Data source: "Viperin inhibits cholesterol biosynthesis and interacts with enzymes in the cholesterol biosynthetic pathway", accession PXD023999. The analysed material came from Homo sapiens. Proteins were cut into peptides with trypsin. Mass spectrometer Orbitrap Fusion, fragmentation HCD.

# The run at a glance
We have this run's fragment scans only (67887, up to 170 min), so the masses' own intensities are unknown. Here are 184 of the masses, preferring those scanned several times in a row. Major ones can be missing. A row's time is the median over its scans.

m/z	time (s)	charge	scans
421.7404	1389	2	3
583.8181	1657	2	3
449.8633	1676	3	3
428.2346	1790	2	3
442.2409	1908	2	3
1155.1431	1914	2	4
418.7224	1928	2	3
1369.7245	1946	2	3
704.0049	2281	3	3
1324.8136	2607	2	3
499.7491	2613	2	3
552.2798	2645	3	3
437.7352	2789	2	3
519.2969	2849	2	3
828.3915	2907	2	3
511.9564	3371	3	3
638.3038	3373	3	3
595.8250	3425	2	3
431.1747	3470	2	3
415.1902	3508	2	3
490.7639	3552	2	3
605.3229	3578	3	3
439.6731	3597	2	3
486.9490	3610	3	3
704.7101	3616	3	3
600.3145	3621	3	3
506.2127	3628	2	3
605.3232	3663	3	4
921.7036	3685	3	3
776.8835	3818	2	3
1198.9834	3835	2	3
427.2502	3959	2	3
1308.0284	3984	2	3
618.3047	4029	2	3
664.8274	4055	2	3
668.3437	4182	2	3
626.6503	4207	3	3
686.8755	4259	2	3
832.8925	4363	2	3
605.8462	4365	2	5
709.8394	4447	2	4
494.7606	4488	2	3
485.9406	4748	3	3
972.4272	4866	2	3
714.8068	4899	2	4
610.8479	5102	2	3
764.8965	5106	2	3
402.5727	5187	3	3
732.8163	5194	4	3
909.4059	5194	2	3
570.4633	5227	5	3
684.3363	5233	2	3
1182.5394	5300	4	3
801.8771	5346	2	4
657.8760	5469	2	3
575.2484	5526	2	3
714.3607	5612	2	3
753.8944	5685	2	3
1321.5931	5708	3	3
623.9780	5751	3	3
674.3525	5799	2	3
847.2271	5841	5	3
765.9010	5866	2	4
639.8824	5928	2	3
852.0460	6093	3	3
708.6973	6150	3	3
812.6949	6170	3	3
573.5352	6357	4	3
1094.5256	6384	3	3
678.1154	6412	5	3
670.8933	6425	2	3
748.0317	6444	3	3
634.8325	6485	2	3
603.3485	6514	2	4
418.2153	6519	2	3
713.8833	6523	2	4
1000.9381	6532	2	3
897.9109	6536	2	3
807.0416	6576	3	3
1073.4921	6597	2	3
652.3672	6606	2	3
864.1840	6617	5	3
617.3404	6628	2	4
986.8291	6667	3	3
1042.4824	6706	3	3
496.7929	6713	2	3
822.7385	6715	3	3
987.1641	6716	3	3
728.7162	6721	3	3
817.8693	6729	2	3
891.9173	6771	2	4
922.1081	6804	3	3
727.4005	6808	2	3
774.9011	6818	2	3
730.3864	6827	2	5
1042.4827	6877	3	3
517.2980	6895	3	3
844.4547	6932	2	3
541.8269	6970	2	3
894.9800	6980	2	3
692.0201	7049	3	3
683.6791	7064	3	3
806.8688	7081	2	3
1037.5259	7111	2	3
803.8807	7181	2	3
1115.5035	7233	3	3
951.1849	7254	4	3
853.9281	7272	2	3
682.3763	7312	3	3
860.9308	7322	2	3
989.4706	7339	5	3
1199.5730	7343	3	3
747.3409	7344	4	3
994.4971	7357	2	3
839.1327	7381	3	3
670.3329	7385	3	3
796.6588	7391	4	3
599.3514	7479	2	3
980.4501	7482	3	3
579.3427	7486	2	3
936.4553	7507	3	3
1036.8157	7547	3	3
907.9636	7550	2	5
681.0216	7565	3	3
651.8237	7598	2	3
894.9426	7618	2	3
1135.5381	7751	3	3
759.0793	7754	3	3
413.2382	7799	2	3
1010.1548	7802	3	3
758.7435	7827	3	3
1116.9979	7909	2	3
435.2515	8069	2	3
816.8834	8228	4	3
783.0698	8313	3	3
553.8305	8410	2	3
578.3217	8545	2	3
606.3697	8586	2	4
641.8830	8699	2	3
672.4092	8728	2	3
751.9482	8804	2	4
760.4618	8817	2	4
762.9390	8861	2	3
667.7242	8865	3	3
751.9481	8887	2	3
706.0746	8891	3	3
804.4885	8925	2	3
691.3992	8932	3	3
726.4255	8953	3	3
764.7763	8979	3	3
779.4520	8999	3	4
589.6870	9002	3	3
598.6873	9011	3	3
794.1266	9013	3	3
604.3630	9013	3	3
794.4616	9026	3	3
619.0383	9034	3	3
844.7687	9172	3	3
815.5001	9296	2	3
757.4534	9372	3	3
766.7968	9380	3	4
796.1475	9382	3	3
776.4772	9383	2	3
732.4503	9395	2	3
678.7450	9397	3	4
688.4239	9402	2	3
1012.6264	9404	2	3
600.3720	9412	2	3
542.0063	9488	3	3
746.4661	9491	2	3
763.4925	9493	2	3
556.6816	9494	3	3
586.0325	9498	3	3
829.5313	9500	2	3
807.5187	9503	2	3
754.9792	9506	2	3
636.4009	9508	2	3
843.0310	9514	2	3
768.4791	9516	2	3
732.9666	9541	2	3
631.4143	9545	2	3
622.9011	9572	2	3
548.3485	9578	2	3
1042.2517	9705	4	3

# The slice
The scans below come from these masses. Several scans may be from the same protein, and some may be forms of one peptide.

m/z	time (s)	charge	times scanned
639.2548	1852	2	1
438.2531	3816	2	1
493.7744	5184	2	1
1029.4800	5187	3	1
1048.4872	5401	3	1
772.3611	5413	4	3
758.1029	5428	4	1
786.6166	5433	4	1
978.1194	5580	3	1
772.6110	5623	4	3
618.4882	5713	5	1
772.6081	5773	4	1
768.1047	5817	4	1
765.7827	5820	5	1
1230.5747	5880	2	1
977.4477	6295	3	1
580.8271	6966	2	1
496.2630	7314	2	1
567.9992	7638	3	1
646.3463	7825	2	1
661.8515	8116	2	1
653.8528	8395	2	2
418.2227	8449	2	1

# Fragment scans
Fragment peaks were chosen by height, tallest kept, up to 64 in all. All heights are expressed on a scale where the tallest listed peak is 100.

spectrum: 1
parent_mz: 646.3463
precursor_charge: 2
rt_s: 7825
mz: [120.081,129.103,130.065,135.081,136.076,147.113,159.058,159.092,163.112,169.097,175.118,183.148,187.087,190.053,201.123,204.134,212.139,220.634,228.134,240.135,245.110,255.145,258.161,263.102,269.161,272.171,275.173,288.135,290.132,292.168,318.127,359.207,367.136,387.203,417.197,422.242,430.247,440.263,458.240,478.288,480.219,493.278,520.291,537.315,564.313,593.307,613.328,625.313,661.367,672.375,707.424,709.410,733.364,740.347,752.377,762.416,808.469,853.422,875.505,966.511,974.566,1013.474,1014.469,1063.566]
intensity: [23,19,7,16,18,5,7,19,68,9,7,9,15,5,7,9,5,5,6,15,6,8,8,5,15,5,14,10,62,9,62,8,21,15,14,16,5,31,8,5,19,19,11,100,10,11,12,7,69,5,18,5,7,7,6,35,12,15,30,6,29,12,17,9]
Identified fragments: y1 +K = 147.113 | y2 +G = 204.134 | y3 +A = 275.173 | y4 +F = 422.242 | y5 +A = 493.278 | y6 +A = 564.313 | y7 +P = 661.367 | y8 +T = 762.416 | y9 +L = 875.505 | y10 +V = 974.566 | b2 +MW = 318.127 | b3 +V = 417.197 | y1-H2O = 129.103 | b5-H2O = 613.328 | a2 = 290.132 | int(PAA) = 240.135 | int(PAAF) = 387.203 | int(PAAFA) = 458.240 | imm(F) = 120.081 | imm(W) = 159.092
Hits:
1. MWVLTPAAFAGK - confident, 99%
Protein: S-adenosylmethionine-dependent nucleotide dehydratase RSAD2 (RSAD2, Q8WXG1)
Probable second peptide in the scan: DNHLLGTFDLTGIPPAPR, 3+, precursor 645.34. Ions: y1 = 175.118 | y2 = 272.171 | b3 = 367.136 | y4 = 440.263 | b4 = 480.219 | y5 = 537.315 | b5 = 593.307 | y7 = 707.424 | y8 = 808.469 | b9 = 1013.474

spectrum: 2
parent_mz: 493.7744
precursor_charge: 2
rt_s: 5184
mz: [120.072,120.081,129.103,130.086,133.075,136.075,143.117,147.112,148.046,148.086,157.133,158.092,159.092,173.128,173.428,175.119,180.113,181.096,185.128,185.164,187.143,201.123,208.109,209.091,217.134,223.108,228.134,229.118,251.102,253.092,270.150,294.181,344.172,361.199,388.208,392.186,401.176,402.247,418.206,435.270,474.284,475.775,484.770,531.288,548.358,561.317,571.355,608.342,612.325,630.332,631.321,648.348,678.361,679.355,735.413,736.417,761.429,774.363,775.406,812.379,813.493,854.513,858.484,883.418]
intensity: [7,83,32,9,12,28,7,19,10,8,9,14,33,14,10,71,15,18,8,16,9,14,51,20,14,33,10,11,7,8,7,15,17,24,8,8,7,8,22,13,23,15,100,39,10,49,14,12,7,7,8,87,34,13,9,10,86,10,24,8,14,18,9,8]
Identified fragments: y1 +R = 175.119 | y2 +W = 361.199 | y3 +L = 474.284 | y4 +S = 561.317 | y5 +S = 648.348 | y6 +L = 761.429 | y7 +P = 858.484 | y1-NH3 = 158.092 | y2-NH3 = 344.172 | y5-H2O = 630.332 | y5-NH3 = 631.321 | b2-H2O = 208.109 | b2-NH3 = 209.091 | b6-H2O = 608.342 | parent-H2O(2+) = 484.770 | int(LS-CO) = 173.128 | int(LS) = 201.123 | imm(W) = 159.092
Hits:
1. QPLSSLWR - confident, 99%
Protein: S-adenosylmethionine-dependent nucleotide dehydratase RSAD2 (RSAD2, Q8WXG1)

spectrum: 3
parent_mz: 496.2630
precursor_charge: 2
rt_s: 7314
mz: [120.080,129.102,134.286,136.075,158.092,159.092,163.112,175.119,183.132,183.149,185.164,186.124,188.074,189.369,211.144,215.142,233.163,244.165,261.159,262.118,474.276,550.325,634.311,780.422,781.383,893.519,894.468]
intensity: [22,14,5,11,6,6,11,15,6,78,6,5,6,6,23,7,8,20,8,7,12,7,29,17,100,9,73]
Identified fragments: y1 +R = 175.119 | y3 +WL = 474.276 | y4 +C(+57.02) = 634.311 | y5 +F = 781.383 | y6 +L = 894.468 | b2 +PL = 211.144 | y1-NH3 = 158.092 | a2 = 183.149 | int(LF-CO) = 233.163 | int(LF) = 261.159 | imm(F) = 120.080 | imm(W) = 159.092
Hits:
1. PLFC(+57.02)WLR - confident, 99%
Protein: S-adenosylmethionine-dependent nucleotide dehydratase RSAD2 (RSAD2, Q8WXG1)

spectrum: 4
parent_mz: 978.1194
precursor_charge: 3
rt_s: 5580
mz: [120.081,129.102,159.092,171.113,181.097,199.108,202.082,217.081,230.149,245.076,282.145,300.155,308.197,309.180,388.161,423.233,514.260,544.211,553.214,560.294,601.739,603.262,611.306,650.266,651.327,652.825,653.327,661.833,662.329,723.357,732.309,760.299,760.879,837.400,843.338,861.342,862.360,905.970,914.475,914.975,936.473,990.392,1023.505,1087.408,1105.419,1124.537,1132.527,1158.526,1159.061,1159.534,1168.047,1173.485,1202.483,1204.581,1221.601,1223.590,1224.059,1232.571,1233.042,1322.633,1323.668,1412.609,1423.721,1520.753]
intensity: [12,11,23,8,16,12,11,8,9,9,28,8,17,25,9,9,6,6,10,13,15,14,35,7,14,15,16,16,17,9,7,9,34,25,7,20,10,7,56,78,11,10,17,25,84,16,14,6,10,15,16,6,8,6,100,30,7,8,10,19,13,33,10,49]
Identified fragments: y3 +FTR = 423.233 | y4 +H = 560.294 | y5 +Y = 723.357 | y6 +N = 837.400 | y7 +V = 936.473 | y8 +S = 1023.505 | y9 +T = 1124.537 | y10 +P = 1221.601 | y10(2+) = 611.306 | y11 +T = 1322.633 | y11(2+) = 661.833 | y13 +PT = 1520.753 | y13(2+) = 760.879 | y16(2+) +PPL = 914.475 | b2 +DE = 245.076 | b5 +TKE = 603.262 | b6 +E = 732.309 | b7 +E = 861.342 | b8 +E = 990.392 | b9 +D = 1105.419 | b9(2+) = 553.214 | b10 +P = 1202.483 | b10(2+) = 601.739 | b11(2+) +P = 650.266 | b12 +L = 1412.609 | y10-NH3 = 1204.581 | y11-H2O(2+) = 652.825 | y16-NH3(2+) = 905.970 | b7-H2O = 843.338 | b9-H2O = 1087.408 | b9-H2O(2+) = 544.211 | a2 = 217.081 | int(PT-CO) = 171.113 | int(PT-H2O) = 181.097 | int(PT) = 199.108 | int(TK) = 230.149 | int(PTT-H2O) = 282.145 | int(PTT) = 300.155 | int(PPL) = 308.197 | imm(F) = 120.081 | y11-H2O(2+) M+1 = 653.327 | y11(2+) M+1 = 662.329 | y16(2+) M+1 = 914.975
Hits:
1. DETKEEEEDPPLPTTPTSVNYHFTR - confident, 99%
Protein: S-adenosylmethionine-dependent nucleotide dehydratase RSAD2 (RSAD2, Q8WXG1)

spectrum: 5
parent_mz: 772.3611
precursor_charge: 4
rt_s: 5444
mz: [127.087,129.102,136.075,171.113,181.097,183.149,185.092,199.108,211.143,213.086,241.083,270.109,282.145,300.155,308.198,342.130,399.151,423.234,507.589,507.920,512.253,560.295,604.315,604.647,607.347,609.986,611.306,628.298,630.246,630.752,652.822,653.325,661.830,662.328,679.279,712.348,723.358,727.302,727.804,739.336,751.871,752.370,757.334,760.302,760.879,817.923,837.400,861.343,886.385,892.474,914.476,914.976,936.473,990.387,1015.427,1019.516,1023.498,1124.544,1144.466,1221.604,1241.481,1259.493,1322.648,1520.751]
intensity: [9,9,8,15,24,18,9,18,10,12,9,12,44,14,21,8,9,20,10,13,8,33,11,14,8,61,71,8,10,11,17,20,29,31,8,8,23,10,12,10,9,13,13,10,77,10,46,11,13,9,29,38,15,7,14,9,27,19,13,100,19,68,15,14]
Relative to scan 4, this peptide measures about 154.08 Da heavier. Shared peaks include that scan's y9, y10, y10(2+), y11, y11(2+), y13, y13(2+) and y16(2+). Shifted by that mass: scan 4's b2 to 399.151 (b4 here), b5 to 757.334 (b7 here), b6 to 886.385 (b8 here), b7 to 1015.427 (b9 here), b8 to 1144.466 (b10 here).
Identified fragments: y3 +FTR = 423.234 | y4 +H = 560.295 | y5 +Y = 723.358 | y6 +N = 837.400 | y7 +V = 936.473 | y8 +S = 1023.498 | y8(2+) = 512.253 | y9 +T = 1124.544 | y10 +P = 1221.604 | y10(2+) = 611.306 | y11 +T = 1322.648 | y11(2+) = 661.830 | y12(2+) +T = 712.348 | y13 +P = 1520.751 | y13(2+) = 760.879 | y13(3+) = 507.589 | y16(2+) +PPL = 914.476 | y16(3+) = 609.986 | b3 +GPD = 270.109 | b4 +E = 399.151 | b6 +TK = 628.298 | b7 +E = 757.334 | b8 +E = 886.385 | b9 +E = 1015.427 | b10 +E = 1144.466 | b11 +D = 1259.493 | b11(2+) = 630.246 | b13(2+) +PP = 727.302 | y11-H2O(2+) = 652.822 | y13-H2O(2+) = 751.871 | y13-NH3(2+) = 752.370 | b11-H2O = 1241.481 | a2 = 127.087 | int(PT-CO) = 171.113 | int(PT-H2O) = 181.097 | int(PL-CO) = 183.149 | int(PD-CO) = 185.092 | int(PT) = 199.108 | int(PL) = 211.143 | int(PD) = 213.086 | int(PTT-H2O) = 282.145 | int(PTT) = 300.155 | int(PPL) = 308.198 | int(PDE) = 342.130 | int(PPLPTT) = 607.347 | imm(Y) = 136.075 | y13(3+) M+1 = 507.920 | b11(2+) M+1 = 630.752 | y11-H2O(2+) M+1 = 653.325 | y11(2+) M+1 = 662.328 | b13(2+) M+1 = 727.804 | y16(2+) M+1 = 914.976
Hits:
1. GPDETKEEEEDPPLPTTPTSVNYHFTR - confident, 99%
Protein: S-adenosylmethionine-dependent nucleotide dehydratase RSAD2 (RSAD2, Q8WXG1)

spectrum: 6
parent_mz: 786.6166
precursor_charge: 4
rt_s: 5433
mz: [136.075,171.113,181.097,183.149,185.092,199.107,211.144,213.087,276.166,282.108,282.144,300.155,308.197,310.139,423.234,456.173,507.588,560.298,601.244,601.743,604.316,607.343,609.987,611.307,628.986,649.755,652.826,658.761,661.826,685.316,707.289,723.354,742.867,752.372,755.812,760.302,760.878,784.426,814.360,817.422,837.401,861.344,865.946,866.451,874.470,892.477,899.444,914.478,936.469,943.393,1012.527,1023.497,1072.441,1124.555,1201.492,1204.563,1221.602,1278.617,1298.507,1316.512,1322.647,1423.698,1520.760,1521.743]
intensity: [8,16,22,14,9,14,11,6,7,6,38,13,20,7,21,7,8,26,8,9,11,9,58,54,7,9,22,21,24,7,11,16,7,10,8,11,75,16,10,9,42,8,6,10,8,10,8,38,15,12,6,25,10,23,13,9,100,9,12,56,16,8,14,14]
Relative to scan 5, this peptide measures about 57.02 Da heavier. The peaks in common include scan 5's y10(2+), y11, y11(2+), y13, y13(2+), y13(3+), y16(2+) and y16(3+). Shifted by that mass: that scan's b4 to 456.173, b6 to 685.316, b7 to 814.360, b8 to 943.393, b9 to 1072.441.
Identified fragments: y2 +TR = 276.166 | y3 +F = 423.234 | y4 +H = 560.298 | y5 +Y = 723.354 | y6 +N = 837.401 | y7 +V = 936.469 | y8 +S = 1023.497 | y9 +T = 1124.555 | y10 +P = 1221.602 | y10(2+) = 611.307 | y11 +T = 1322.647 | y11(2+) = 661.826 | y12 +T = 1423.698 | y13 +P = 1520.760 | y13(2+) = 760.878 | y13(3+) = 507.588 | y14(2+) +L = 817.422 | y15(2+) +P = 865.946 | y16(2+) +P = 914.478 | y16(3+) = 609.987 | b4 = 456.173 | b6 +TK = 685.316 | b7 +E = 814.360 | b8 +E = 943.393 | b9 +E = 1072.441 | b10 +E = 1201.492 | b10(2+) = 601.244 | b11 +D = 1316.512 | b11(2+) = 658.761 | b12(2+) +P = 707.289 | b13(2+) +P = 755.812 | y10-NH3 = 1204.563 | y11-H2O(2+) = 652.826 | y13-NH3(2+) = 752.372 | b11-H2O = 1298.507 | b11-H2O(2+) = 649.755 | int(PT-CO) = 171.113 | int(PT-H2O) = 181.097 | int(PL-CO) = 183.149 | int(PD-CO) = 185.092 | int(PT) = 199.107 | int(PL) = 211.144 | int(PD) = 213.087 | int(PTT-H2O) = 282.144 | int(PTT) = 300.155 | int(PPL) = 308.197 | int(DPP) = 310.139 | int(PPLPTT) = 607.343 | imm(Y) = 136.075 | b10(2+) M+1 = 601.743 | y15(2+) M+1 = 866.451
Hits:
1. (+57.02)-GPDETKEEEEDPPLPTTPTSVNYHFTR - likely, 65%
2. something unlisted - unlikely, 35%
Protein: S-adenosylmethionine-dependent nucleotide dehydratase RSAD2 (RSAD2, Q8WXG1), if the peptide is right

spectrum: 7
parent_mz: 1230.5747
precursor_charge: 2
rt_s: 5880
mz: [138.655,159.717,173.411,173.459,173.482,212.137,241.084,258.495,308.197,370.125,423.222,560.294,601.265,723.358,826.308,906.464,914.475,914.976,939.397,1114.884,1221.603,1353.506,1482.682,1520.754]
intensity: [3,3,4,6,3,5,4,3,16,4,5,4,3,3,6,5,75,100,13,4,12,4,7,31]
Identified fragments: y4 = 560.294 | y5 +Y = 723.358 | y10 = 1221.603 | y13 +PTT = 1520.754 | y16(2+) +PPL = 914.475 | b7 = 826.308 | b8 +L = 939.397 | b2-H2O = 241.084 | b3-H2O = 370.125 | int(PPL) = 308.197 | int(DPPL) = 423.222 | y16(2+) M+1 = 914.976
Hits:
1. EEEEDPPLPTTPTSVNYHFTR at M+1 - probable, 90%
Protein: S-adenosylmethionine-dependent nucleotide dehydratase RSAD2 (RSAD2, Q8WXG1)

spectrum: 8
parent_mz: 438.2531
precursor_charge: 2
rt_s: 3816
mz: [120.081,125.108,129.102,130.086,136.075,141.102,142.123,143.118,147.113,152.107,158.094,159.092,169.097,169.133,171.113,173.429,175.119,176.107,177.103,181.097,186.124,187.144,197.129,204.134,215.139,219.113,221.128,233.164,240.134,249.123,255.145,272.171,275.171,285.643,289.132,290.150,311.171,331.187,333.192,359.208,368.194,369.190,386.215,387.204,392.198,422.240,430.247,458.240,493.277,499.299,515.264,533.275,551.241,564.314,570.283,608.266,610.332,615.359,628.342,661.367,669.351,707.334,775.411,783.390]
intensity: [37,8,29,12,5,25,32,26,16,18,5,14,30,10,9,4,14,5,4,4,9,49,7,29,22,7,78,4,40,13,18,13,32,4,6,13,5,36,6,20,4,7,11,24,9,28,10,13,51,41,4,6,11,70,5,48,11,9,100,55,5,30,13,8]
Relative to scan 1, this peptide measures about 416.19 Da lighter. Shared peaks include that scan's y1, y2, y3, y4, y5, y6 and y7.
Identified fragments: y1 +K = 147.113 | y2 +G = 204.134 | y3 +A = 275.171 | y4 +F = 422.240 | y5 +A = 493.277 | y6 +A = 564.314 | y7 +P = 661.367 | y7(2+) = 331.187 | b2 +LT = 215.139 | y1-H2O = 129.102 | y1-NH3 = 130.086 | y2-H2O = 186.124 | b2-H2O = 197.129 | a2 = 187.144 | int(PAA) = 240.134 | int(AAF) = 290.150 | int(PAAF) = 387.204 | int(PAAFA) = 458.240 | int(PAAFAG) = 515.264 | imm(F) = 120.081
Hits:
1. LTPAAFAGK - confident, 99%
Protein: S-adenosylmethionine-dependent nucleotide dehydratase RSAD2 (RSAD2, Q8WXG1)

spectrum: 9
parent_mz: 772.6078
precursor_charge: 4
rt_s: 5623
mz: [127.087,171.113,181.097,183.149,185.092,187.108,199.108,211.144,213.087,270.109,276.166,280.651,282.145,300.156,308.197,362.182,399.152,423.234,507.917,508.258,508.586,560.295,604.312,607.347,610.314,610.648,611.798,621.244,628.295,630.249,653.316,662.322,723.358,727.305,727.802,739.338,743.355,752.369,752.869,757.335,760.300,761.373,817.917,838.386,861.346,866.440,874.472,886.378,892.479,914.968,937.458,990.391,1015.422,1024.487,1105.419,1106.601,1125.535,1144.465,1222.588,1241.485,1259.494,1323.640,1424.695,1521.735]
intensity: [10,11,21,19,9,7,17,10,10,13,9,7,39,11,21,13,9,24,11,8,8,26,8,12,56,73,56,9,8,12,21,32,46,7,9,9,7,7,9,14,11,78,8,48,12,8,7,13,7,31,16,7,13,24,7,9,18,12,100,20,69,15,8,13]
Compared with scan 5, the neutral mass is about 0.99 Da heavier. Shared peaks include scan 5's b9, b10, b11, b11(2+), b13(2+), y3, y4 and y5. Shifted by that mass: that scan's y6 to 838.386, y7 to 937.458, y8 to 1024.487, y9 to 1125.535, y10 to 1222.588.
Identified fragments: y2 +TR = 276.166 | y3 +F = 423.234 | y4 +H = 560.295 | y4(2+) = 280.651 | y5 +Y = 723.358 | y5(2+) = 362.182 | y6 +N(+0.98) = 838.386 | y7 +V = 937.458 | y8 +S = 1024.487 | y9 +T = 1125.535 | y10 +P = 1222.588 | y10(2+) = 611.798 | y11 +T = 1323.640 | y11(2+) = 662.322 | y12 +T = 1424.695 | y13 +P = 1521.735 | y13(2+) = 761.373 | y13(3+) = 507.917 | y14(2+) +L = 817.917 | y15(2+) +P = 866.440 | y16(2+) +P = 914.968 | y16(3+) = 610.314 | b3 +GPD = 270.109 | b4 +E = 399.152 | b6 +TK = 628.295 | b7 +E = 757.335 | b8 +E = 886.378 | b9 +E = 1015.422 | b10 +E = 1144.465 | b11 +D = 1259.494 | b11(2+) = 630.249 | b13(2+) +PP = 727.305 | y11-H2O(2+) = 653.316 | y13-H2O(2+) = 752.369 | b11-H2O = 1241.485 | b11-H2O(2+) = 621.244 | a2 = 127.087 | int(PT-CO) = 171.113 | int(PT-H2O) = 181.097 | int(PL-CO) = 183.149 | int(PD-CO) = 185.092 | int(SV) = 187.108 | int(PT) = 199.108 | int(PL) = 211.144 | int(PD) = 213.087 | int(PTT-H2O) = 282.145 | int(PTT) = 300.156 | int(PPL) = 308.197 | int(PPLPTT) = 607.347 | y16(3+) M+1 = 610.648 | b13(2+) M+1 = 727.802 | y13-H2O(2+) M+1 = 752.869
Hits:
1. GPDETKEEEEDPPLPTTPTSVN(+0.98)YHFTR - confident, 99%
Protein: S-adenosylmethionine-dependent nucleotide dehydratase RSAD2 (RSAD2, Q8WXG1)

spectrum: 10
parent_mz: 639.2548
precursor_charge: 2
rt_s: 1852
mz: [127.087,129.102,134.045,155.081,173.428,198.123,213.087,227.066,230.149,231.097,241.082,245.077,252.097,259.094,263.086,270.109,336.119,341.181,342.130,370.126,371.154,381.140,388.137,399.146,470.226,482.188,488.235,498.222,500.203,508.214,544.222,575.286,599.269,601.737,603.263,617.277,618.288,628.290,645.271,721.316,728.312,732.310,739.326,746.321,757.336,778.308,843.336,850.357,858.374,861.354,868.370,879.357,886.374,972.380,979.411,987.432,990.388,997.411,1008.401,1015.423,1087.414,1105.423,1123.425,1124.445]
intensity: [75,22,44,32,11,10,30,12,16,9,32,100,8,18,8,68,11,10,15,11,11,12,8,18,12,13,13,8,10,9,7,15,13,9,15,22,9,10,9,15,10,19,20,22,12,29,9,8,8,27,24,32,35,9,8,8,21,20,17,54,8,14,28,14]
Relative to scan 5, the neutral mass is about 1808.92 Da lighter. Recurring here: that scan's b3, b4, b6, b7, b8 and b9.
Identified fragments: y1 +D = 134.045 | y2 +E = 263.086 | y6 = 778.308 | y7 +T = 879.357 | y8 +E = 1008.401 | y9 +D = 1123.425 | b2 +GP = 155.081 | b3 +D = 270.109 | b4 +E = 399.146 | b5 +T = 500.203 | b6 +K = 628.290 | b7 +E = 757.336 | b8 +E = 886.374 | b9 +E = 1015.423 | b9(2+) = 508.214 | y2-H2O = 245.077 | y7-H2O = 861.354 | y8-H2O = 990.388 | y9-H2O = 1105.423 | y10-H2O(2+) = 601.737 | b3-H2O = 252.097 | b4-H2O = 381.140 | b5-H2O = 482.188 | b7-H2O = 739.326 | b8-H2O = 868.370 | b9-H2O = 997.411 | a2 = 127.087 | a4 = 371.154 | a9 = 987.432 | int(PD) = 213.087 | int(TK) = 230.149 | int(ET) = 231.097 | int(EE-H2O) = 241.082 | int(EE) = 259.094 | int(PDE) = 342.130 | int(EEE-H2O) = 370.126 | int(EEE) = 388.137 | int(ETKE) = 488.235
Hits:
1. GPDETKEEEED - confident, 99%
Protein: S-adenosylmethionine-dependent nucleotide dehydratase RSAD2 (RSAD2, Q8WXG1)

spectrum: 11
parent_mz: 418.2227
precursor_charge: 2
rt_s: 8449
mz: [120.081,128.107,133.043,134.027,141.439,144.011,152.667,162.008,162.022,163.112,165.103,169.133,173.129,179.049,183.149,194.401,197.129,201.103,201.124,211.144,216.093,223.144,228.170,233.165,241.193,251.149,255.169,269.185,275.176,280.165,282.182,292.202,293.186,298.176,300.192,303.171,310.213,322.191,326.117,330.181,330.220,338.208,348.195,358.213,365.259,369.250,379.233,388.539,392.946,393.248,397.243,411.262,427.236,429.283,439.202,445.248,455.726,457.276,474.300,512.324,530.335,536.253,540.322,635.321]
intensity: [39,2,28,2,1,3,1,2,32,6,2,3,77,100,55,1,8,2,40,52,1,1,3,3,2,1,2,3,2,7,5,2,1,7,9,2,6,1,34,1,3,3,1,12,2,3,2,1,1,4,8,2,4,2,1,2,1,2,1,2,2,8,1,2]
Identified fragments: y1 +C(+57.02) = 179.049 | y2 +F = 326.117 | y3 +L = 439.202 | y4 +P = 536.253 | y5 +V = 635.321 | b2 +SL = 201.124 | b3 +V = 300.192 | b4 +P = 397.243 | b3-H2O = 282.182 | b4-H2O = 379.233 | a2 = 173.129 | a4 = 369.250 | int(VP-CO) = 169.133 | int(PL-CO) = 183.149 | int(VP) = 197.129 | int(PL) = 211.144 | int(LVP) = 310.213 | int(PLF) = 358.213 | imm(F) = 120.081 | imm(C(cam)) = 133.043
Hits:
1. SLVPLFC(+57.02) - probable, 95%
Protein: S-adenosylmethionine-dependent nucleotide dehydratase RSAD2 (RSAD2, Q8WXG1)

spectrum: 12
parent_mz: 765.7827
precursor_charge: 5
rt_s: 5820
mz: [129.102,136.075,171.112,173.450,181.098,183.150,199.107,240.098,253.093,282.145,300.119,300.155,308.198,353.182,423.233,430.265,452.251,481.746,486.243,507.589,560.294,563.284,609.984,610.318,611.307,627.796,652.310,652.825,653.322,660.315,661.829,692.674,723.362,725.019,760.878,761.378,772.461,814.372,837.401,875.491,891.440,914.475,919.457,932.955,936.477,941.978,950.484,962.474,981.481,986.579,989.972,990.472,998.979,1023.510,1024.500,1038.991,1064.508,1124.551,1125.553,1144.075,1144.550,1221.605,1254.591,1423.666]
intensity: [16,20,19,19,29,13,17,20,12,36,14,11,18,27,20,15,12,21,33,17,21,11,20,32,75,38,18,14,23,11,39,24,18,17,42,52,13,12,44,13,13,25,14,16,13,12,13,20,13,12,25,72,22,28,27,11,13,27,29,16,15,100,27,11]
Identified fragments: y3 +FTR = 423.233 | y4 +H = 560.294 | y5 +Y = 723.362 | y6 +N = 837.401 | y7 +V = 936.477 | y8 +S = 1023.510 | y9 +T = 1124.551 | y10 +P = 1221.605 | y10(2+) = 611.307 | y11(2+) +T = 661.829 | y13(2+) +PT = 760.878 | y13(3+) = 507.589 | y16(2+) +PPL = 914.475 | y16(3+) = 609.984 | b17(2+) = 998.979 | y11-H2O(2+) = 652.825 | y11-NH3(2+) = 653.322 | b2-NH3 = 240.098 | b3-NH3 = 353.182 | b4-NH3 = 452.251 | b16-NH3(2+) = 932.955 | b17-H2O(2+) = 989.972 | b17-NH3(2+) = 990.472 | b18-NH3(2+) = 1038.991 | int(PT-CO) = 171.112 | int(PT-H2O) = 181.098 | int(PT) = 199.107 | int(PTT-H2O) = 282.145 | int(PTT) = 300.155 | int(PPL) = 308.198 | imm(Y) = 136.075 | y16(3+) M+1 = 610.318 | y13(2+) M+1 = 761.378 | y9 M+1 = 1125.553
Hits:
1. QQLVLRGPDETKEEEEDPPLPTTPTSVNYHFTR at M+1 - probable, 90%
Protein: S-adenosylmethionine-dependent nucleotide dehydratase RSAD2 (RSAD2, Q8WXG1)

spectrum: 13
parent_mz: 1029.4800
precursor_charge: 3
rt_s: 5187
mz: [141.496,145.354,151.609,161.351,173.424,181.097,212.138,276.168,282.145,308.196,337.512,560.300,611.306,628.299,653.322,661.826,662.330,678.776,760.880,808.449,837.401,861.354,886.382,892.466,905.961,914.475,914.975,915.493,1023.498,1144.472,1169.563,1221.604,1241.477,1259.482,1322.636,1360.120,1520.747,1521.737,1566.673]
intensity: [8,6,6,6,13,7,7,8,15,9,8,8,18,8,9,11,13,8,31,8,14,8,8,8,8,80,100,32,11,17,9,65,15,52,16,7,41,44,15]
Same neutral mass as scan 5, in a different charge state, but 4 min earlier. Recurring here: scan 5's y8, y10, y10(2+), y11, y11(2+), y13, y13(2+) and y16(2+).
Identified fragments: y2 +TR = 276.168 | y4 +HF = 560.300 | y6 +NY = 837.401 | y8 +SV = 1023.498 | y10 +PT = 1221.604 | y10(2+) = 611.306 | y11 +T = 1322.636 | y11(2+) = 661.826 | y13 +PT = 1520.747 | y13(2+) = 760.880 | y16(2+) +PPL = 914.475 | b6 = 628.299 | b8 +EE = 886.382 | b10 +EE = 1144.472 | b11 +D = 1259.482 | b12(2+) +P = 678.776 | b14 +PL = 1566.673 | y11-NH3(2+) = 653.322 | y16-NH3(2+) = 905.961 | b11-H2O = 1241.477 | int(PPL) = 308.196 | y11(2+) M+1 = 662.330 | y16(2+) M+1 = 914.975 | y13 M+1 = 1521.737
Hits:
1. GPDETKEEEEDPPLPTTPTSVNYHFTR - probable, 90%
Protein: S-adenosylmethionine-dependent nucleotide dehydratase RSAD2 (RSAD2, Q8WXG1)

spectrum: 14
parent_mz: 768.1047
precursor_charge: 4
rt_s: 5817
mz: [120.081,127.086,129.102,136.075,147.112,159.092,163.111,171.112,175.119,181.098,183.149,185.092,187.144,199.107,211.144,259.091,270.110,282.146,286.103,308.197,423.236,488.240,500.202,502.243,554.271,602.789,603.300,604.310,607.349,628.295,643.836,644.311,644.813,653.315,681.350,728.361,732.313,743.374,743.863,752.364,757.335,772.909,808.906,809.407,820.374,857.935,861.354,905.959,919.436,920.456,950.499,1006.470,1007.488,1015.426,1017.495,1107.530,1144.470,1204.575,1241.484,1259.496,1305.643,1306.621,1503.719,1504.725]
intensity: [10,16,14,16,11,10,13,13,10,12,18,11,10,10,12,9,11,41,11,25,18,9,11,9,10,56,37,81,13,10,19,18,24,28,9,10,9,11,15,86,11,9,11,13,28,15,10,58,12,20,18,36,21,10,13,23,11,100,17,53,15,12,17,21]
Compared with scan 5, the neutral mass is about 17.03 Da lighter. Shared peaks include that scan's b3, b6, b7, b9, b10, b11 and y3. Shifted by that mass: that scan's y6 to 820.374, y7 to 919.436, y8 to 1006.470, y9 to 1107.530, y10 to 1204.575.
Identified fragments: y1 +R = 175.119 | y3 +FT = 423.236 | y6 +N(-17.03)YH = 820.374 | y7 +V = 919.436 | y8 +S = 1006.470 | y9 +T = 1107.530 | y9(2+) = 554.271 | y10 +P = 1204.575 | y10(2+) = 602.789 | y11 +T = 1305.643 | y11(2+) = 653.315 | y13 +PT = 1503.719 | y13(2+) = 752.364 | y14(2+) +L = 808.906 | y16(2+) +PP = 905.959 | y16(3+) = 604.310 | b3 +GPD = 270.110 | b5 +ET = 500.202 | b6 +K = 628.295 | b7 +E = 757.335 | b9 +EE = 1015.426 | b10 +E = 1144.470 | b11 +D = 1259.496 | y11-H2O(2+) = 644.311 | y11-NH3(2+) = 644.813 | y13-H2O(2+) = 743.374 | y13-NH3(2+) = 743.863 | b11-H2O = 1241.484 | a2 = 127.086 | int(PT-CO) = 171.112 | int(PT-H2O) = 181.098 | int(PL-CO) = 183.149 | int(PT) = 199.107 | int(PL) = 211.144 | int(EE) = 259.091 | int(PPL) = 308.197 | int(PPLPTT) = 607.349 | imm(F) = 120.081 | imm(Y) = 136.075 | y14(2+) M+1 = 809.407 | y13 M+1 = 1504.725
Hits:
1. GPDETKEEEEDPPLPTTPTSVN(-17.03)YHFTR - likely, 70%
2. something unlisted - unlikely, 30%
Protein: S-adenosylmethionine-dependent nucleotide dehydratase RSAD2 (RSAD2, Q8WXG1), if the peptide is right

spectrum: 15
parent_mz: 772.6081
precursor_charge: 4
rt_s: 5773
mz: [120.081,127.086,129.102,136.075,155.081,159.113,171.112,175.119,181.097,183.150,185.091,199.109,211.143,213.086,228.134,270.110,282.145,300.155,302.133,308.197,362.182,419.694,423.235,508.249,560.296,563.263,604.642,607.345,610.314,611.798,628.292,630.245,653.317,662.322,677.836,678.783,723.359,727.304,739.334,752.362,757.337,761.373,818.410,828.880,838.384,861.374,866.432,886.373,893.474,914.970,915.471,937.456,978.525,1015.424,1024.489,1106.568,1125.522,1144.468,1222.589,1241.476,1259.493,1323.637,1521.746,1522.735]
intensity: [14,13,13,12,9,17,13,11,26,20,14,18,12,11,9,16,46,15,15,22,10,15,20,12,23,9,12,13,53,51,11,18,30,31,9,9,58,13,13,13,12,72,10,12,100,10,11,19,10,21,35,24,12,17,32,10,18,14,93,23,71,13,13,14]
The same precursor as scan 9, but 2 min later. Recurring here: that scan's y10(2+), y11, y11(2+), y13, y13(2+), y15(2+), y16(2+) and y16(3+).
Identified fragments: y1 +R = 175.119 | y3 +FT = 423.235 | y4 +H = 560.296 | y5 +Y = 723.359 | y5(2+) = 362.182 | y6 +N(+0.98) = 838.384 | y6(2+) = 419.694 | y7 +V = 937.456 | y8 +S = 1024.489 | y10 +PT = 1222.589 | y10(2+) = 611.798 | y11 +T = 1323.637 | y11(2+) = 662.322 | y13 +PT = 1521.746 | y13(2+) = 761.373 | y15(2+) +PL = 866.432 | y16(2+) +P = 914.970 | y16(3+) = 610.314 | b2 +GP = 155.081 | b3 +D = 270.110 | b6 +ETK = 628.292 | b7 +E = 757.337 | b8 +E = 886.373 | b9 +E = 1015.424 | b10 +E = 1144.468 | b11 +D = 1259.493 | b11(2+) = 630.245 | b12(2+) +P = 678.783 | b13(2+) +P = 727.304 | y11-H2O(2+) = 653.317 | y13-H2O(2+) = 752.362 | b7-H2O = 739.334 | b11-H2O = 1241.476 | a2 = 127.086 | int(PT-CO) = 171.112 | int(PT-H2O) = 181.097 | int(PL-CO) = 183.150 | int(PD-CO) = 185.091 | int(PT) = 199.109 | int(PL) = 211.143 | int(PD) = 213.086 | int(PTT-H2O) = 282.145 | int(PTT) = 300.155 | int(SVN(+0.98)) = 302.133 | int(PPL) = 308.197 | int(PPLPTT) = 607.345 | imm(F) = 120.081 | imm(Y) = 136.075 | y16(2+) M+1 = 915.471
Hits:
1. GPDETKEEEEDPPLPTTPTSVN(+0.98)YHFTR - confident, 99%
Protein: S-adenosylmethionine-dependent nucleotide dehydratase RSAD2 (RSAD2, Q8WXG1)

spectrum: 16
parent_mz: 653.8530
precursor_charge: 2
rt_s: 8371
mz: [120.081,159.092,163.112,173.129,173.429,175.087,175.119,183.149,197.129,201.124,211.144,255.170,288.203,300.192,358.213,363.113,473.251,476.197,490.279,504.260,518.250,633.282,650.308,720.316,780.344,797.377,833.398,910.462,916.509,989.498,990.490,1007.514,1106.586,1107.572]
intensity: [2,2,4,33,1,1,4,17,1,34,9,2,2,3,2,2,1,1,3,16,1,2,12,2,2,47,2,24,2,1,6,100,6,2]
Relative to scan 11, the neutral mass is about 471.26 Da heavier. Shared peaks include that scan's b2 and b3. Shifted by that mass: that scan's y1 to 650.308 (y4 here), y2 to 797.377 (y5 here), y3 to 910.462 (y6 here), y4 to 1007.514 (y7 here), y5 to 1106.586 (y8 here).
Identified fragments: y1 +R = 175.119 | y2 +L = 288.203 | y3 +W(+15.99) = 490.279 | y4 +C(+57.02) = 650.308 | y5 +F = 797.377 | y6 +L = 910.462 | y7 +P = 1007.514 | y7(2+) = 504.260 | y8 +V = 1106.586 | b2 +SL = 201.124 | b3 +V = 300.192 | y3-NH3 = 473.251 | y4-NH3 = 633.282 | y5-NH3 = 780.344 | y7-NH3 = 990.490 | a2 = 173.129 | int(PL-CO) = 183.149 | int(VP) = 197.129 | int(PL) = 211.144 | int(PLF) = 358.213 | int(C(+57.02)W(+15.99)) = 363.113 | int(C(+57.02)W(+15.99)L) = 476.197 | int(PLFC(+57.02)W(+15.99)) = 720.316 | int(PLFC(+57.02)W(+15.99)L) = 833.398 | imm(F) = 120.081 | imm(W) = 159.092
Hits:
1. SLVPLFC(+57.02)W(+15.99)LR - probable, 90%
Protein: S-adenosylmethionine-dependent nucleotide dehydratase RSAD2 (RSAD2, Q8WXG1)

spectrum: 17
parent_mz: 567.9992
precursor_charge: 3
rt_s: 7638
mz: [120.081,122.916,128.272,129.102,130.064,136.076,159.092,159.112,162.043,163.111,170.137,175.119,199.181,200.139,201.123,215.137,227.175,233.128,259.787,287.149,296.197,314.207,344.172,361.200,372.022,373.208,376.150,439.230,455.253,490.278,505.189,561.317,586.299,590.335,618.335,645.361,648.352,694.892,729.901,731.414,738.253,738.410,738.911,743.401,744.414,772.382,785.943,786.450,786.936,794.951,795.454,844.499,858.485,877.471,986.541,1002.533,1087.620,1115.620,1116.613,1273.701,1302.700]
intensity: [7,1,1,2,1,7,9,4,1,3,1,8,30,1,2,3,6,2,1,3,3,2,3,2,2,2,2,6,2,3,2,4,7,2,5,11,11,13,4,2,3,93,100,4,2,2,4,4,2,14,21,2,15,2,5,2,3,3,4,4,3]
Relative to scan 2, the neutral mass is about 715.44 Da heavier. Shared peaks include that scan's y1, y2, y4, y5 and y7.
Identified fragments: y1 +R = 175.119 | y2 +W = 361.200 | y4 +SL = 561.317 | y5 +S = 648.352 | y7 +PL = 858.485 | y8 +Q = 986.541 | y10(2+) +FR = 645.361 | y11(2+) +V = 694.892 | y12(2+) +S = 738.410 | y13(2+) +L = 794.951 | b2 +LL = 227.175 | b3 +S = 314.207 | b7 = 844.499 | y2-NH3 = 344.172 | y6-NH3 = 744.414 | y12-NH3(2+) = 729.901 | y13-H2O(2+) = 785.943 | y13-NH3(2+) = 786.450 | b3-H2O = 296.197 | a2 = 199.181 | int(LS) = 201.123 | int(SVFR) = 490.278 | imm(F) = 120.081 | imm(W) = 159.092 | y12(2+) M+1 = 738.911 | y13(2+) M+1 = 795.454
Hits:
1. LLSVFRQPLSSLWR - confident, 99%
Protein: S-adenosylmethionine-dependent nucleotide dehydratase RSAD2 (RSAD2, Q8WXG1)

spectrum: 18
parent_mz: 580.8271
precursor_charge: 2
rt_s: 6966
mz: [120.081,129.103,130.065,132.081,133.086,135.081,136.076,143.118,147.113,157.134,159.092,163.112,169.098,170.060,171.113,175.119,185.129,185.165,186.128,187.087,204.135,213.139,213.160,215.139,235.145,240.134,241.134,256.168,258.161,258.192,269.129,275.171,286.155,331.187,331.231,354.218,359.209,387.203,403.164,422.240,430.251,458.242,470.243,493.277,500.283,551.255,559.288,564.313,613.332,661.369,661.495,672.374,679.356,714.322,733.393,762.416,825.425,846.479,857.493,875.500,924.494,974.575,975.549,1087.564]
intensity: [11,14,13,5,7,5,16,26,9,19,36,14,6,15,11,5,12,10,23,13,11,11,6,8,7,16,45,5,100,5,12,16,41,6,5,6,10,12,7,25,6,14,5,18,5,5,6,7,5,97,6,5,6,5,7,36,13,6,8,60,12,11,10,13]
Relative to scan 1, the neutral mass is about 131.04 Da lighter. Recurring here: scan 1's y3, y4, y5, y6, y7, y8, y9 and y10. Shifted by that mass: that scan's b3 to 286.155 (b2 here).
Identified fragments: y1 +K = 147.113 | y2 +G = 204.135 | y3 +A = 275.171 | y4 +F = 422.240 | y5 +A = 493.277 | y6 +A = 564.313 | y7 +P = 661.369 | y7(2+) = 331.187 | y8 +T = 762.416 | y9 +L = 875.500 | y10 +V = 974.575 | b2 +WV = 286.155 | b4 +LT = 500.283 | y1-H2O = 129.103 | y9-H2O = 857.493 | a2 = 258.161 | int(PA) = 169.098 | int(VL-CO) = 185.165 | int(VL) = 213.160 | int(LT) = 215.139 | int(PAA) = 240.134 | int(PAAF) = 387.203 | int(PAAFA) = 458.242 | imm(F) = 120.081 | imm(W) = 159.092
Hits:
1. WVLTPAAFAGK - confident, 99%
Protein: S-adenosylmethionine-dependent nucleotide dehydratase RSAD2 (RSAD2, Q8WXG1)

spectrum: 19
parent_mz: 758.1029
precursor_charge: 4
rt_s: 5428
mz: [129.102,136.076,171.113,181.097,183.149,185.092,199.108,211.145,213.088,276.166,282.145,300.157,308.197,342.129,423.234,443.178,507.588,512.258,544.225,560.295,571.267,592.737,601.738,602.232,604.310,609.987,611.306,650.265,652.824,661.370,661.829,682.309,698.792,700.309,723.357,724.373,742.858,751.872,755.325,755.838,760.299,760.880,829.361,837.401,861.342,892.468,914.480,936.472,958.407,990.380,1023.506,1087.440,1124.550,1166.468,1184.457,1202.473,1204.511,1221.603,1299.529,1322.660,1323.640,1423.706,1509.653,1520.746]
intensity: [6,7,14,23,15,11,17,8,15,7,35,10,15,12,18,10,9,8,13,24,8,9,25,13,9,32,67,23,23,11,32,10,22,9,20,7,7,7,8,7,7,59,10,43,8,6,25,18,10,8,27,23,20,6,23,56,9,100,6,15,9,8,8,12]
Compared with scan 5, the neutral mass is about 57.03 Da lighter. Recurring here: scan 5's y10(2+), y11, y11(2+), y13, y13(2+), y13(3+), y16(2+) and y16(3+). Shifted by that mass: that scan's b6 to 571.267 (b5 here), b7 to 700.309 (b6 here), b8 to 829.361 (b7 here), b9 to 958.407 (b8 here), b10 to 1087.440 (b9 here).
Identified fragments: y2 +TR = 276.166 | y3 +F = 423.234 | y4 +H = 560.295 | y5 +Y = 723.357 | y6 +N = 837.401 | y7 +V = 936.472 | y8 +S = 1023.506 | y8(2+) = 512.258 | y9 +T = 1124.550 | y10 +P = 1221.603 | y10(2+) = 611.306 | y11 +T = 1322.660 | y11(2+) = 661.829 | y12 +T = 1423.706 | y13 +P = 1520.746 | y13(2+) = 760.880 | y13(3+) = 507.588 | y16(2+) +PPL = 914.480 | y16(3+) = 609.987 | b2 +PD = 213.088 | b3 +E = 342.129 | b4 +T = 443.178 | b5 +K = 571.267 | b6 +E = 700.309 | b7 +E = 829.361 | b8 +E = 958.407 | b9 +E = 1087.440 | b9(2+) = 544.225 | b10 +D = 1202.473 | b10(2+) = 601.738 | b11 +P = 1299.529 | b11(2+) = 650.265 | b12(2+) +P = 698.792 | b13 +L = 1509.653 | b13(2+) = 755.325 | y11-H2O(2+) = 652.824 | y13-H2O(2+) = 751.872 | b6-H2O = 682.309 | b10-H2O = 1184.457 | b10-H2O(2+) = 592.737 | a2 = 185.092 | int(PT-CO) = 171.113 | int(PT-H2O) = 181.097 | int(PL-CO) = 183.149 | int(PT) = 199.108 | int(PL) = 211.145 | int(PTT-H2O) = 282.145 | int(PTT) = 300.157 | int(PPL) = 308.197 | imm(Y) = 136.076
Hits:
1. PDETKEEEEDPPLPTTPTSVNYHFTR - confident, 99%
Protein: S-adenosylmethionine-dependent nucleotide dehydratase RSAD2 (RSAD2, Q8WXG1)

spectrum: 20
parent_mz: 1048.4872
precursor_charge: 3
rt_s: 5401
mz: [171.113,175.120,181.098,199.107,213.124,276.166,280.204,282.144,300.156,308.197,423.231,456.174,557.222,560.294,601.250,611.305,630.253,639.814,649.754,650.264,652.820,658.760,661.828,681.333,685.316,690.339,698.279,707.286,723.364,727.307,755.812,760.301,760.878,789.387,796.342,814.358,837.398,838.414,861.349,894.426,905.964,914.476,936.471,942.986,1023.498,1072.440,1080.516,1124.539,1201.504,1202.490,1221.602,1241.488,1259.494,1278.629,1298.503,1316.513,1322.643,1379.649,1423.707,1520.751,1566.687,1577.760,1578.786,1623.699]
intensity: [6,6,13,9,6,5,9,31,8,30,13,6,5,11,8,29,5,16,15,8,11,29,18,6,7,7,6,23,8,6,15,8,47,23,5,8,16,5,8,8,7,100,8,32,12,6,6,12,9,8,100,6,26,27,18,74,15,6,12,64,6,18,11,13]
Compared with scan 13, this peptide measures about 57.02 Da heavier. The peaks in common include that scan's y8, y10, y10(2+), y11, y11(2+), y13, y13(2+) and y16(2+). Moved by the same mass, divided by the ion's charge: scan 13's b6 to 685.316, b10 to 1201.504, b11 to 1316.513, b12(2+) to 707.286, b14 to 1623.699.
Identified fragments: y1 +R = 175.120 | y2 +T = 276.166 | y3 +F = 423.231 | y4 +H = 560.294 | y5 +Y = 723.364 | y6 +N = 837.398 | y7 +V = 936.471 | y8 +S = 1023.498 | y9 +T = 1124.539 | y10 +P = 1221.602 | y10(2+) = 611.305 | y11 +T = 1322.643 | y11(2+) = 661.828 | y12 +T = 1423.707 | y13 +P = 1520.751 | y13(2+) = 760.878 | y16(2+) +PPL = 914.476 | b4 = 456.174 | b5 +T = 557.222 | b6 +K = 685.316 | b7 +E = 814.358 | b9 +EE = 1072.440 | b10 +E = 1201.504 | b10(2+) = 601.250 | b11 +D = 1316.513 | b11(2+) = 658.760 | b12(2+) +P = 707.286 | b13(2+) +P = 755.812 | b14 +L = 1623.699 | y11-H2O(2+) = 652.820 | y16-NH3(2+) = 905.964 | b7-H2O = 796.342 | b11-H2O = 1298.503 | b11-H2O(2+) = 649.754 | b12-H2O(2+) = 698.279 | int(PT-CO) = 171.113 | int(PT-H2O) = 181.098 | int(PT) = 199.107 | int(PTT-H2O) = 282.144 | int(PTT) = 300.156 | int(PPL) = 308.197
Hits:
1. (+57.02)-GPDETKEEEEDPPLPTTPTSVNYHFTR - likely, 65%
2. something unlisted - unlikely, 35%
Protein: S-adenosylmethionine-dependent nucleotide dehydratase RSAD2 (RSAD2, Q8WXG1), if the peptide is right

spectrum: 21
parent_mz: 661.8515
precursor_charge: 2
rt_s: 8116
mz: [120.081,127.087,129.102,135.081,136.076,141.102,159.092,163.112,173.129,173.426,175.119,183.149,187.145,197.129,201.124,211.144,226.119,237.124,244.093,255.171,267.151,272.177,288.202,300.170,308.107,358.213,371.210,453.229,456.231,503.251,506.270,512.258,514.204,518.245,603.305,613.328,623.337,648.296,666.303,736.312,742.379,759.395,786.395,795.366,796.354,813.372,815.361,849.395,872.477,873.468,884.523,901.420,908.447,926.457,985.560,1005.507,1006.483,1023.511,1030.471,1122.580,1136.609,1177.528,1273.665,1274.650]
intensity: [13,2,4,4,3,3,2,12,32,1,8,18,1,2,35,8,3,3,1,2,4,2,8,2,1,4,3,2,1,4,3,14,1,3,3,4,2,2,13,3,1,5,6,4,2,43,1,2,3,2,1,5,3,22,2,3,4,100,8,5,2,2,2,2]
Compared with scan 16, this peptide measures about 16.00 Da heavier. The peaks in common include scan 16's b2, y1 and y2. Shifted by that mass: scan 16's y3 to 506.270, y4 to 666.303, y5 to 813.372, y6 to 926.457, y7 to 1023.511.
Identified fragments: y1 +R = 175.119 | y2 +L = 288.202 | y3 +W(+31.99) = 506.270 | y4 +C(+57.02) = 666.303 | y5 +F = 813.372 | y6 +L = 926.457 | y7 +P = 1023.511 | y7(2+) = 512.258 | y8 +V = 1122.580 | b2 +SL = 201.124 | y4-H2O = 648.296 | y7-NH3 = 1006.483 | a2 = 173.129 | int(PL-CO) = 183.149 | int(VP) = 197.129 | int(PL) = 211.144 | int(FC(+57.02)) = 308.107 | int(PLF) = 358.213 | int(PLFC(+57.02)) = 518.245 | int(PLFC(+57.02)W(+31.99)) = 736.312 | int(PLFC(+57.02)W(+31.99)L) = 849.395 | imm(F) = 120.081 | imm(W) = 159.092
Hits:
1. SLVPLFC(+57.02)W(+31.99)LR - probable, 90%
Protein: S-adenosylmethionine-dependent nucleotide dehydratase RSAD2 (RSAD2, Q8WXG1)

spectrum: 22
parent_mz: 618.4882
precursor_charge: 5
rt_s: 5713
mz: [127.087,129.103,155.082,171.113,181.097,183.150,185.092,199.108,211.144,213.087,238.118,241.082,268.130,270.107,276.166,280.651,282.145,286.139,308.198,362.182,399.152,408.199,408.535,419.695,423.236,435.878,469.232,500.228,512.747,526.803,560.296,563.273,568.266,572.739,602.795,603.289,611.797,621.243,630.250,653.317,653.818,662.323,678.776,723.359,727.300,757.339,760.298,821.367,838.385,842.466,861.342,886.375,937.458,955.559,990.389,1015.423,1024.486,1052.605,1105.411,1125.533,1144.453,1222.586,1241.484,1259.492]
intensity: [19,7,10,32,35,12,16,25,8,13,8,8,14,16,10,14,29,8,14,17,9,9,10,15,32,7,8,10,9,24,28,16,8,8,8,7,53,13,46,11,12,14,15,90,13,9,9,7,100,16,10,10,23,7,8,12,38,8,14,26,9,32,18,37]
Identified fragments: y2 +TR = 276.166 | y3 +F = 423.236 | y4 +H = 560.296 | y4(2+) = 280.651 | y5 +Y = 723.359 | y5(2+) = 362.182 | y6 +N(+0.98) = 838.385 | y6(2+) = 419.695 | y7 +V = 937.458 | y7(2+) = 469.232 | y8 +S = 1024.486 | y8(2+) = 512.747 | y9 +T = 1125.533 | y9(2+) = 563.273 | y10 +P = 1222.586 | y10(2+) = 611.797 | y10(3+) = 408.199 | y11(2+) +T = 662.323 | b2 +GP = 155.082 | b3 +D = 270.107 | b4 +E = 399.152 | b7 +TKE = 757.339 | b8 +E = 886.375 | b9 +E = 1015.423 | b10(2+) +E = 572.739 | b11 +D = 1259.492 | b11(2+) = 630.250 | b12(2+) +P = 678.776 | b13(2+) +P = 727.300 | y10-H2O(2+) = 602.795 | y10-NH3(2+) = 603.289 | y11-H2O(2+) = 653.317 | b11-H2O = 1241.484 | b11-H2O(2+) = 621.243 | a2 = 127.087 | int(PT-CO) = 171.113 | int(PT-H2O) = 181.097 | int(PL-CO) = 183.150 | int(PD-CO) = 185.092 | int(PT) = 199.108 | int(PL) = 211.144 | int(PD) = 213.087 | int(PTS-H2O) = 268.130 | int(PTS) = 286.139 | int(PPL) = 308.198 | y10(3+) M+1 = 408.535 | y11-H2O(2+) M+1 = 653.818
Hits:
1. GPDETKEEEEDPPLPTTPTSVN(+0.98)YHFTR at M+1 - probable, 90%
Protein: S-adenosylmethionine-dependent nucleotide dehydratase RSAD2 (RSAD2, Q8WXG1)

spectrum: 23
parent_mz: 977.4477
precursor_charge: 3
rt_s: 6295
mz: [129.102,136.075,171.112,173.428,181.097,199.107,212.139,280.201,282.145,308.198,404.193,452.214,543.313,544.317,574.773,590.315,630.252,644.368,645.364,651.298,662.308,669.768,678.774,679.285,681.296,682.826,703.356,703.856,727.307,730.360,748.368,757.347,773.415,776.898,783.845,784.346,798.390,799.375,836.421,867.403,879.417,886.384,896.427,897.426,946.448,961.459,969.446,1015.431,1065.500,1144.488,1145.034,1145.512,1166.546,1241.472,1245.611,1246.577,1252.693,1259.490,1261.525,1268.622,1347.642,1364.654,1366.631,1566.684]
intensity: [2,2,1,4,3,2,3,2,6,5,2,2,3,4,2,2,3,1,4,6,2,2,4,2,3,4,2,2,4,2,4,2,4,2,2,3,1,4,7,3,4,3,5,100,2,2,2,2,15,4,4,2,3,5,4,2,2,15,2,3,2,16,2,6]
Compared with scan 5, this peptide measures about 156.09 Da lighter. Shared peaks include scan 5's b7, b8, b9, b11, b11(2+) and b13(2+). Shifted by that mass: scan 5's y4 to 404.193 (y3 here), y6 to 681.296 (y5 here), y8 to 867.403 (y7 here), y10 to 1065.500 (y9 here), y11 to 1166.546 (y10 here).
Identified fragments: y3 +HFT = 404.193 | y5 +NY = 681.296 | y7 +SV = 867.403 | y9 +PT = 1065.500 | y10 +T = 1166.546 | y12 +PT = 1364.654 | y12(2+) = 682.826 | y15(2+) +PPL = 836.421 | b7 = 757.347 | b8 +E = 886.384 | b9 +E = 1015.431 | b11 +ED = 1259.490 | b11(2+) = 630.252 | b12(2+) +P = 678.774 | b13(2+) +P = 727.307 | b14 +L = 1566.684 | b14(2+) = 783.845 | y10-H2O(2+) = 574.773 | y12-NH3 = 1347.642 | y13-H2O(2+) = 730.360 | b11-H2O = 1241.472 | b12-H2O(2+) = 669.768 | int(PPL) = 308.198 | imm(Y) = 136.075 | b14(2+) M+1 = 784.346
Hits:
1. GPDETKEEEEDPPLPTTPTSVNYHFT - probable, 90%
Protein: S-adenosylmethionine-dependent nucleotide dehydratase RSAD2 (RSAD2, Q8WXG1)

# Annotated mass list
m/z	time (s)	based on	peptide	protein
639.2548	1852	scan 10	GPDETKEEEED	RSAD2
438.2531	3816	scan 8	LTPAAFAGK	RSAD2
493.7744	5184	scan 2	QPLSSLWR	RSAD2
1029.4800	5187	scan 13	GPDETKEEEEDPPLPTTPTSVNYHFTR	RSAD2
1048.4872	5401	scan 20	(+57.02)-GPDETKEEEEDPPLPTTPTSVNYHFTR (uncertain)	RSAD2, if the peptide is right
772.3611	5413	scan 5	GPDETKEEEEDPPLPTTPTSVNYHFTR	RSAD2
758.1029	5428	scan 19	PDETKEEEEDPPLPTTPTSVNYHFTR	RSAD2
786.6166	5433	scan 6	(+57.02)-GPDETKEEEEDPPLPTTPTSVNYHFTR (uncertain)	RSAD2, if the peptide is right
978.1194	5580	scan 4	DETKEEEEDPPLPTTPTSVNYHFTR	RSAD2
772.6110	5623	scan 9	GPDETKEEEEDPPLPTTPTSVN(+0.98)YHFTR	RSAD2
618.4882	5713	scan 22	GPDETKEEEEDPPLPTTPTSVN(+0.98)YHFTR at M+1	RSAD2
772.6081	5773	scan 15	GPDETKEEEEDPPLPTTPTSVN(+0.98)YHFTR	RSAD2
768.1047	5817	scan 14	GPDETKEEEEDPPLPTTPTSVN(-17.03)YHFTR (uncertain)	RSAD2, if the peptide is right
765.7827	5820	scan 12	QQLVLRGPDETKEEEEDPPLPTTPTSVNYHFTR at M+1	RSAD2
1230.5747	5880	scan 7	EEEEDPPLPTTPTSVNYHFTR at M+1	RSAD2
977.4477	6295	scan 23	GPDETKEEEEDPPLPTTPTSVNYHFT	RSAD2
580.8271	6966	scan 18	WVLTPAAFAGK	RSAD2
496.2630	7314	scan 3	PLFC(+57.02)WLR	RSAD2
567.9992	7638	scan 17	LLSVFRQPLSSLWR	RSAD2
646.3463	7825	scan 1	MWVLTPAAFAGK	RSAD2
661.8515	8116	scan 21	SLVPLFC(+57.02)W(+31.99)LR	RSAD2
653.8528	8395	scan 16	SLVPLFC(+57.02)W(+15.99)LR	RSAD2
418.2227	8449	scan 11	SLVPLFC(+57.02)	RSAD2

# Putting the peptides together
- Scans 1, 2, 3, 4, 5, 7, 8, 9, 10, 11, 12, 13, 15, 16, 17, 18, 19, 21, 22 and 23: 15 peptides of S-adenosylmethionine-dependent nucleotide dehydratase RSAD2 (RSAD2, Q8WXG1). These scans cover residues 1-36 and 49-81 of its 361 residues. Scans 6, 14 and 20 may belong here too.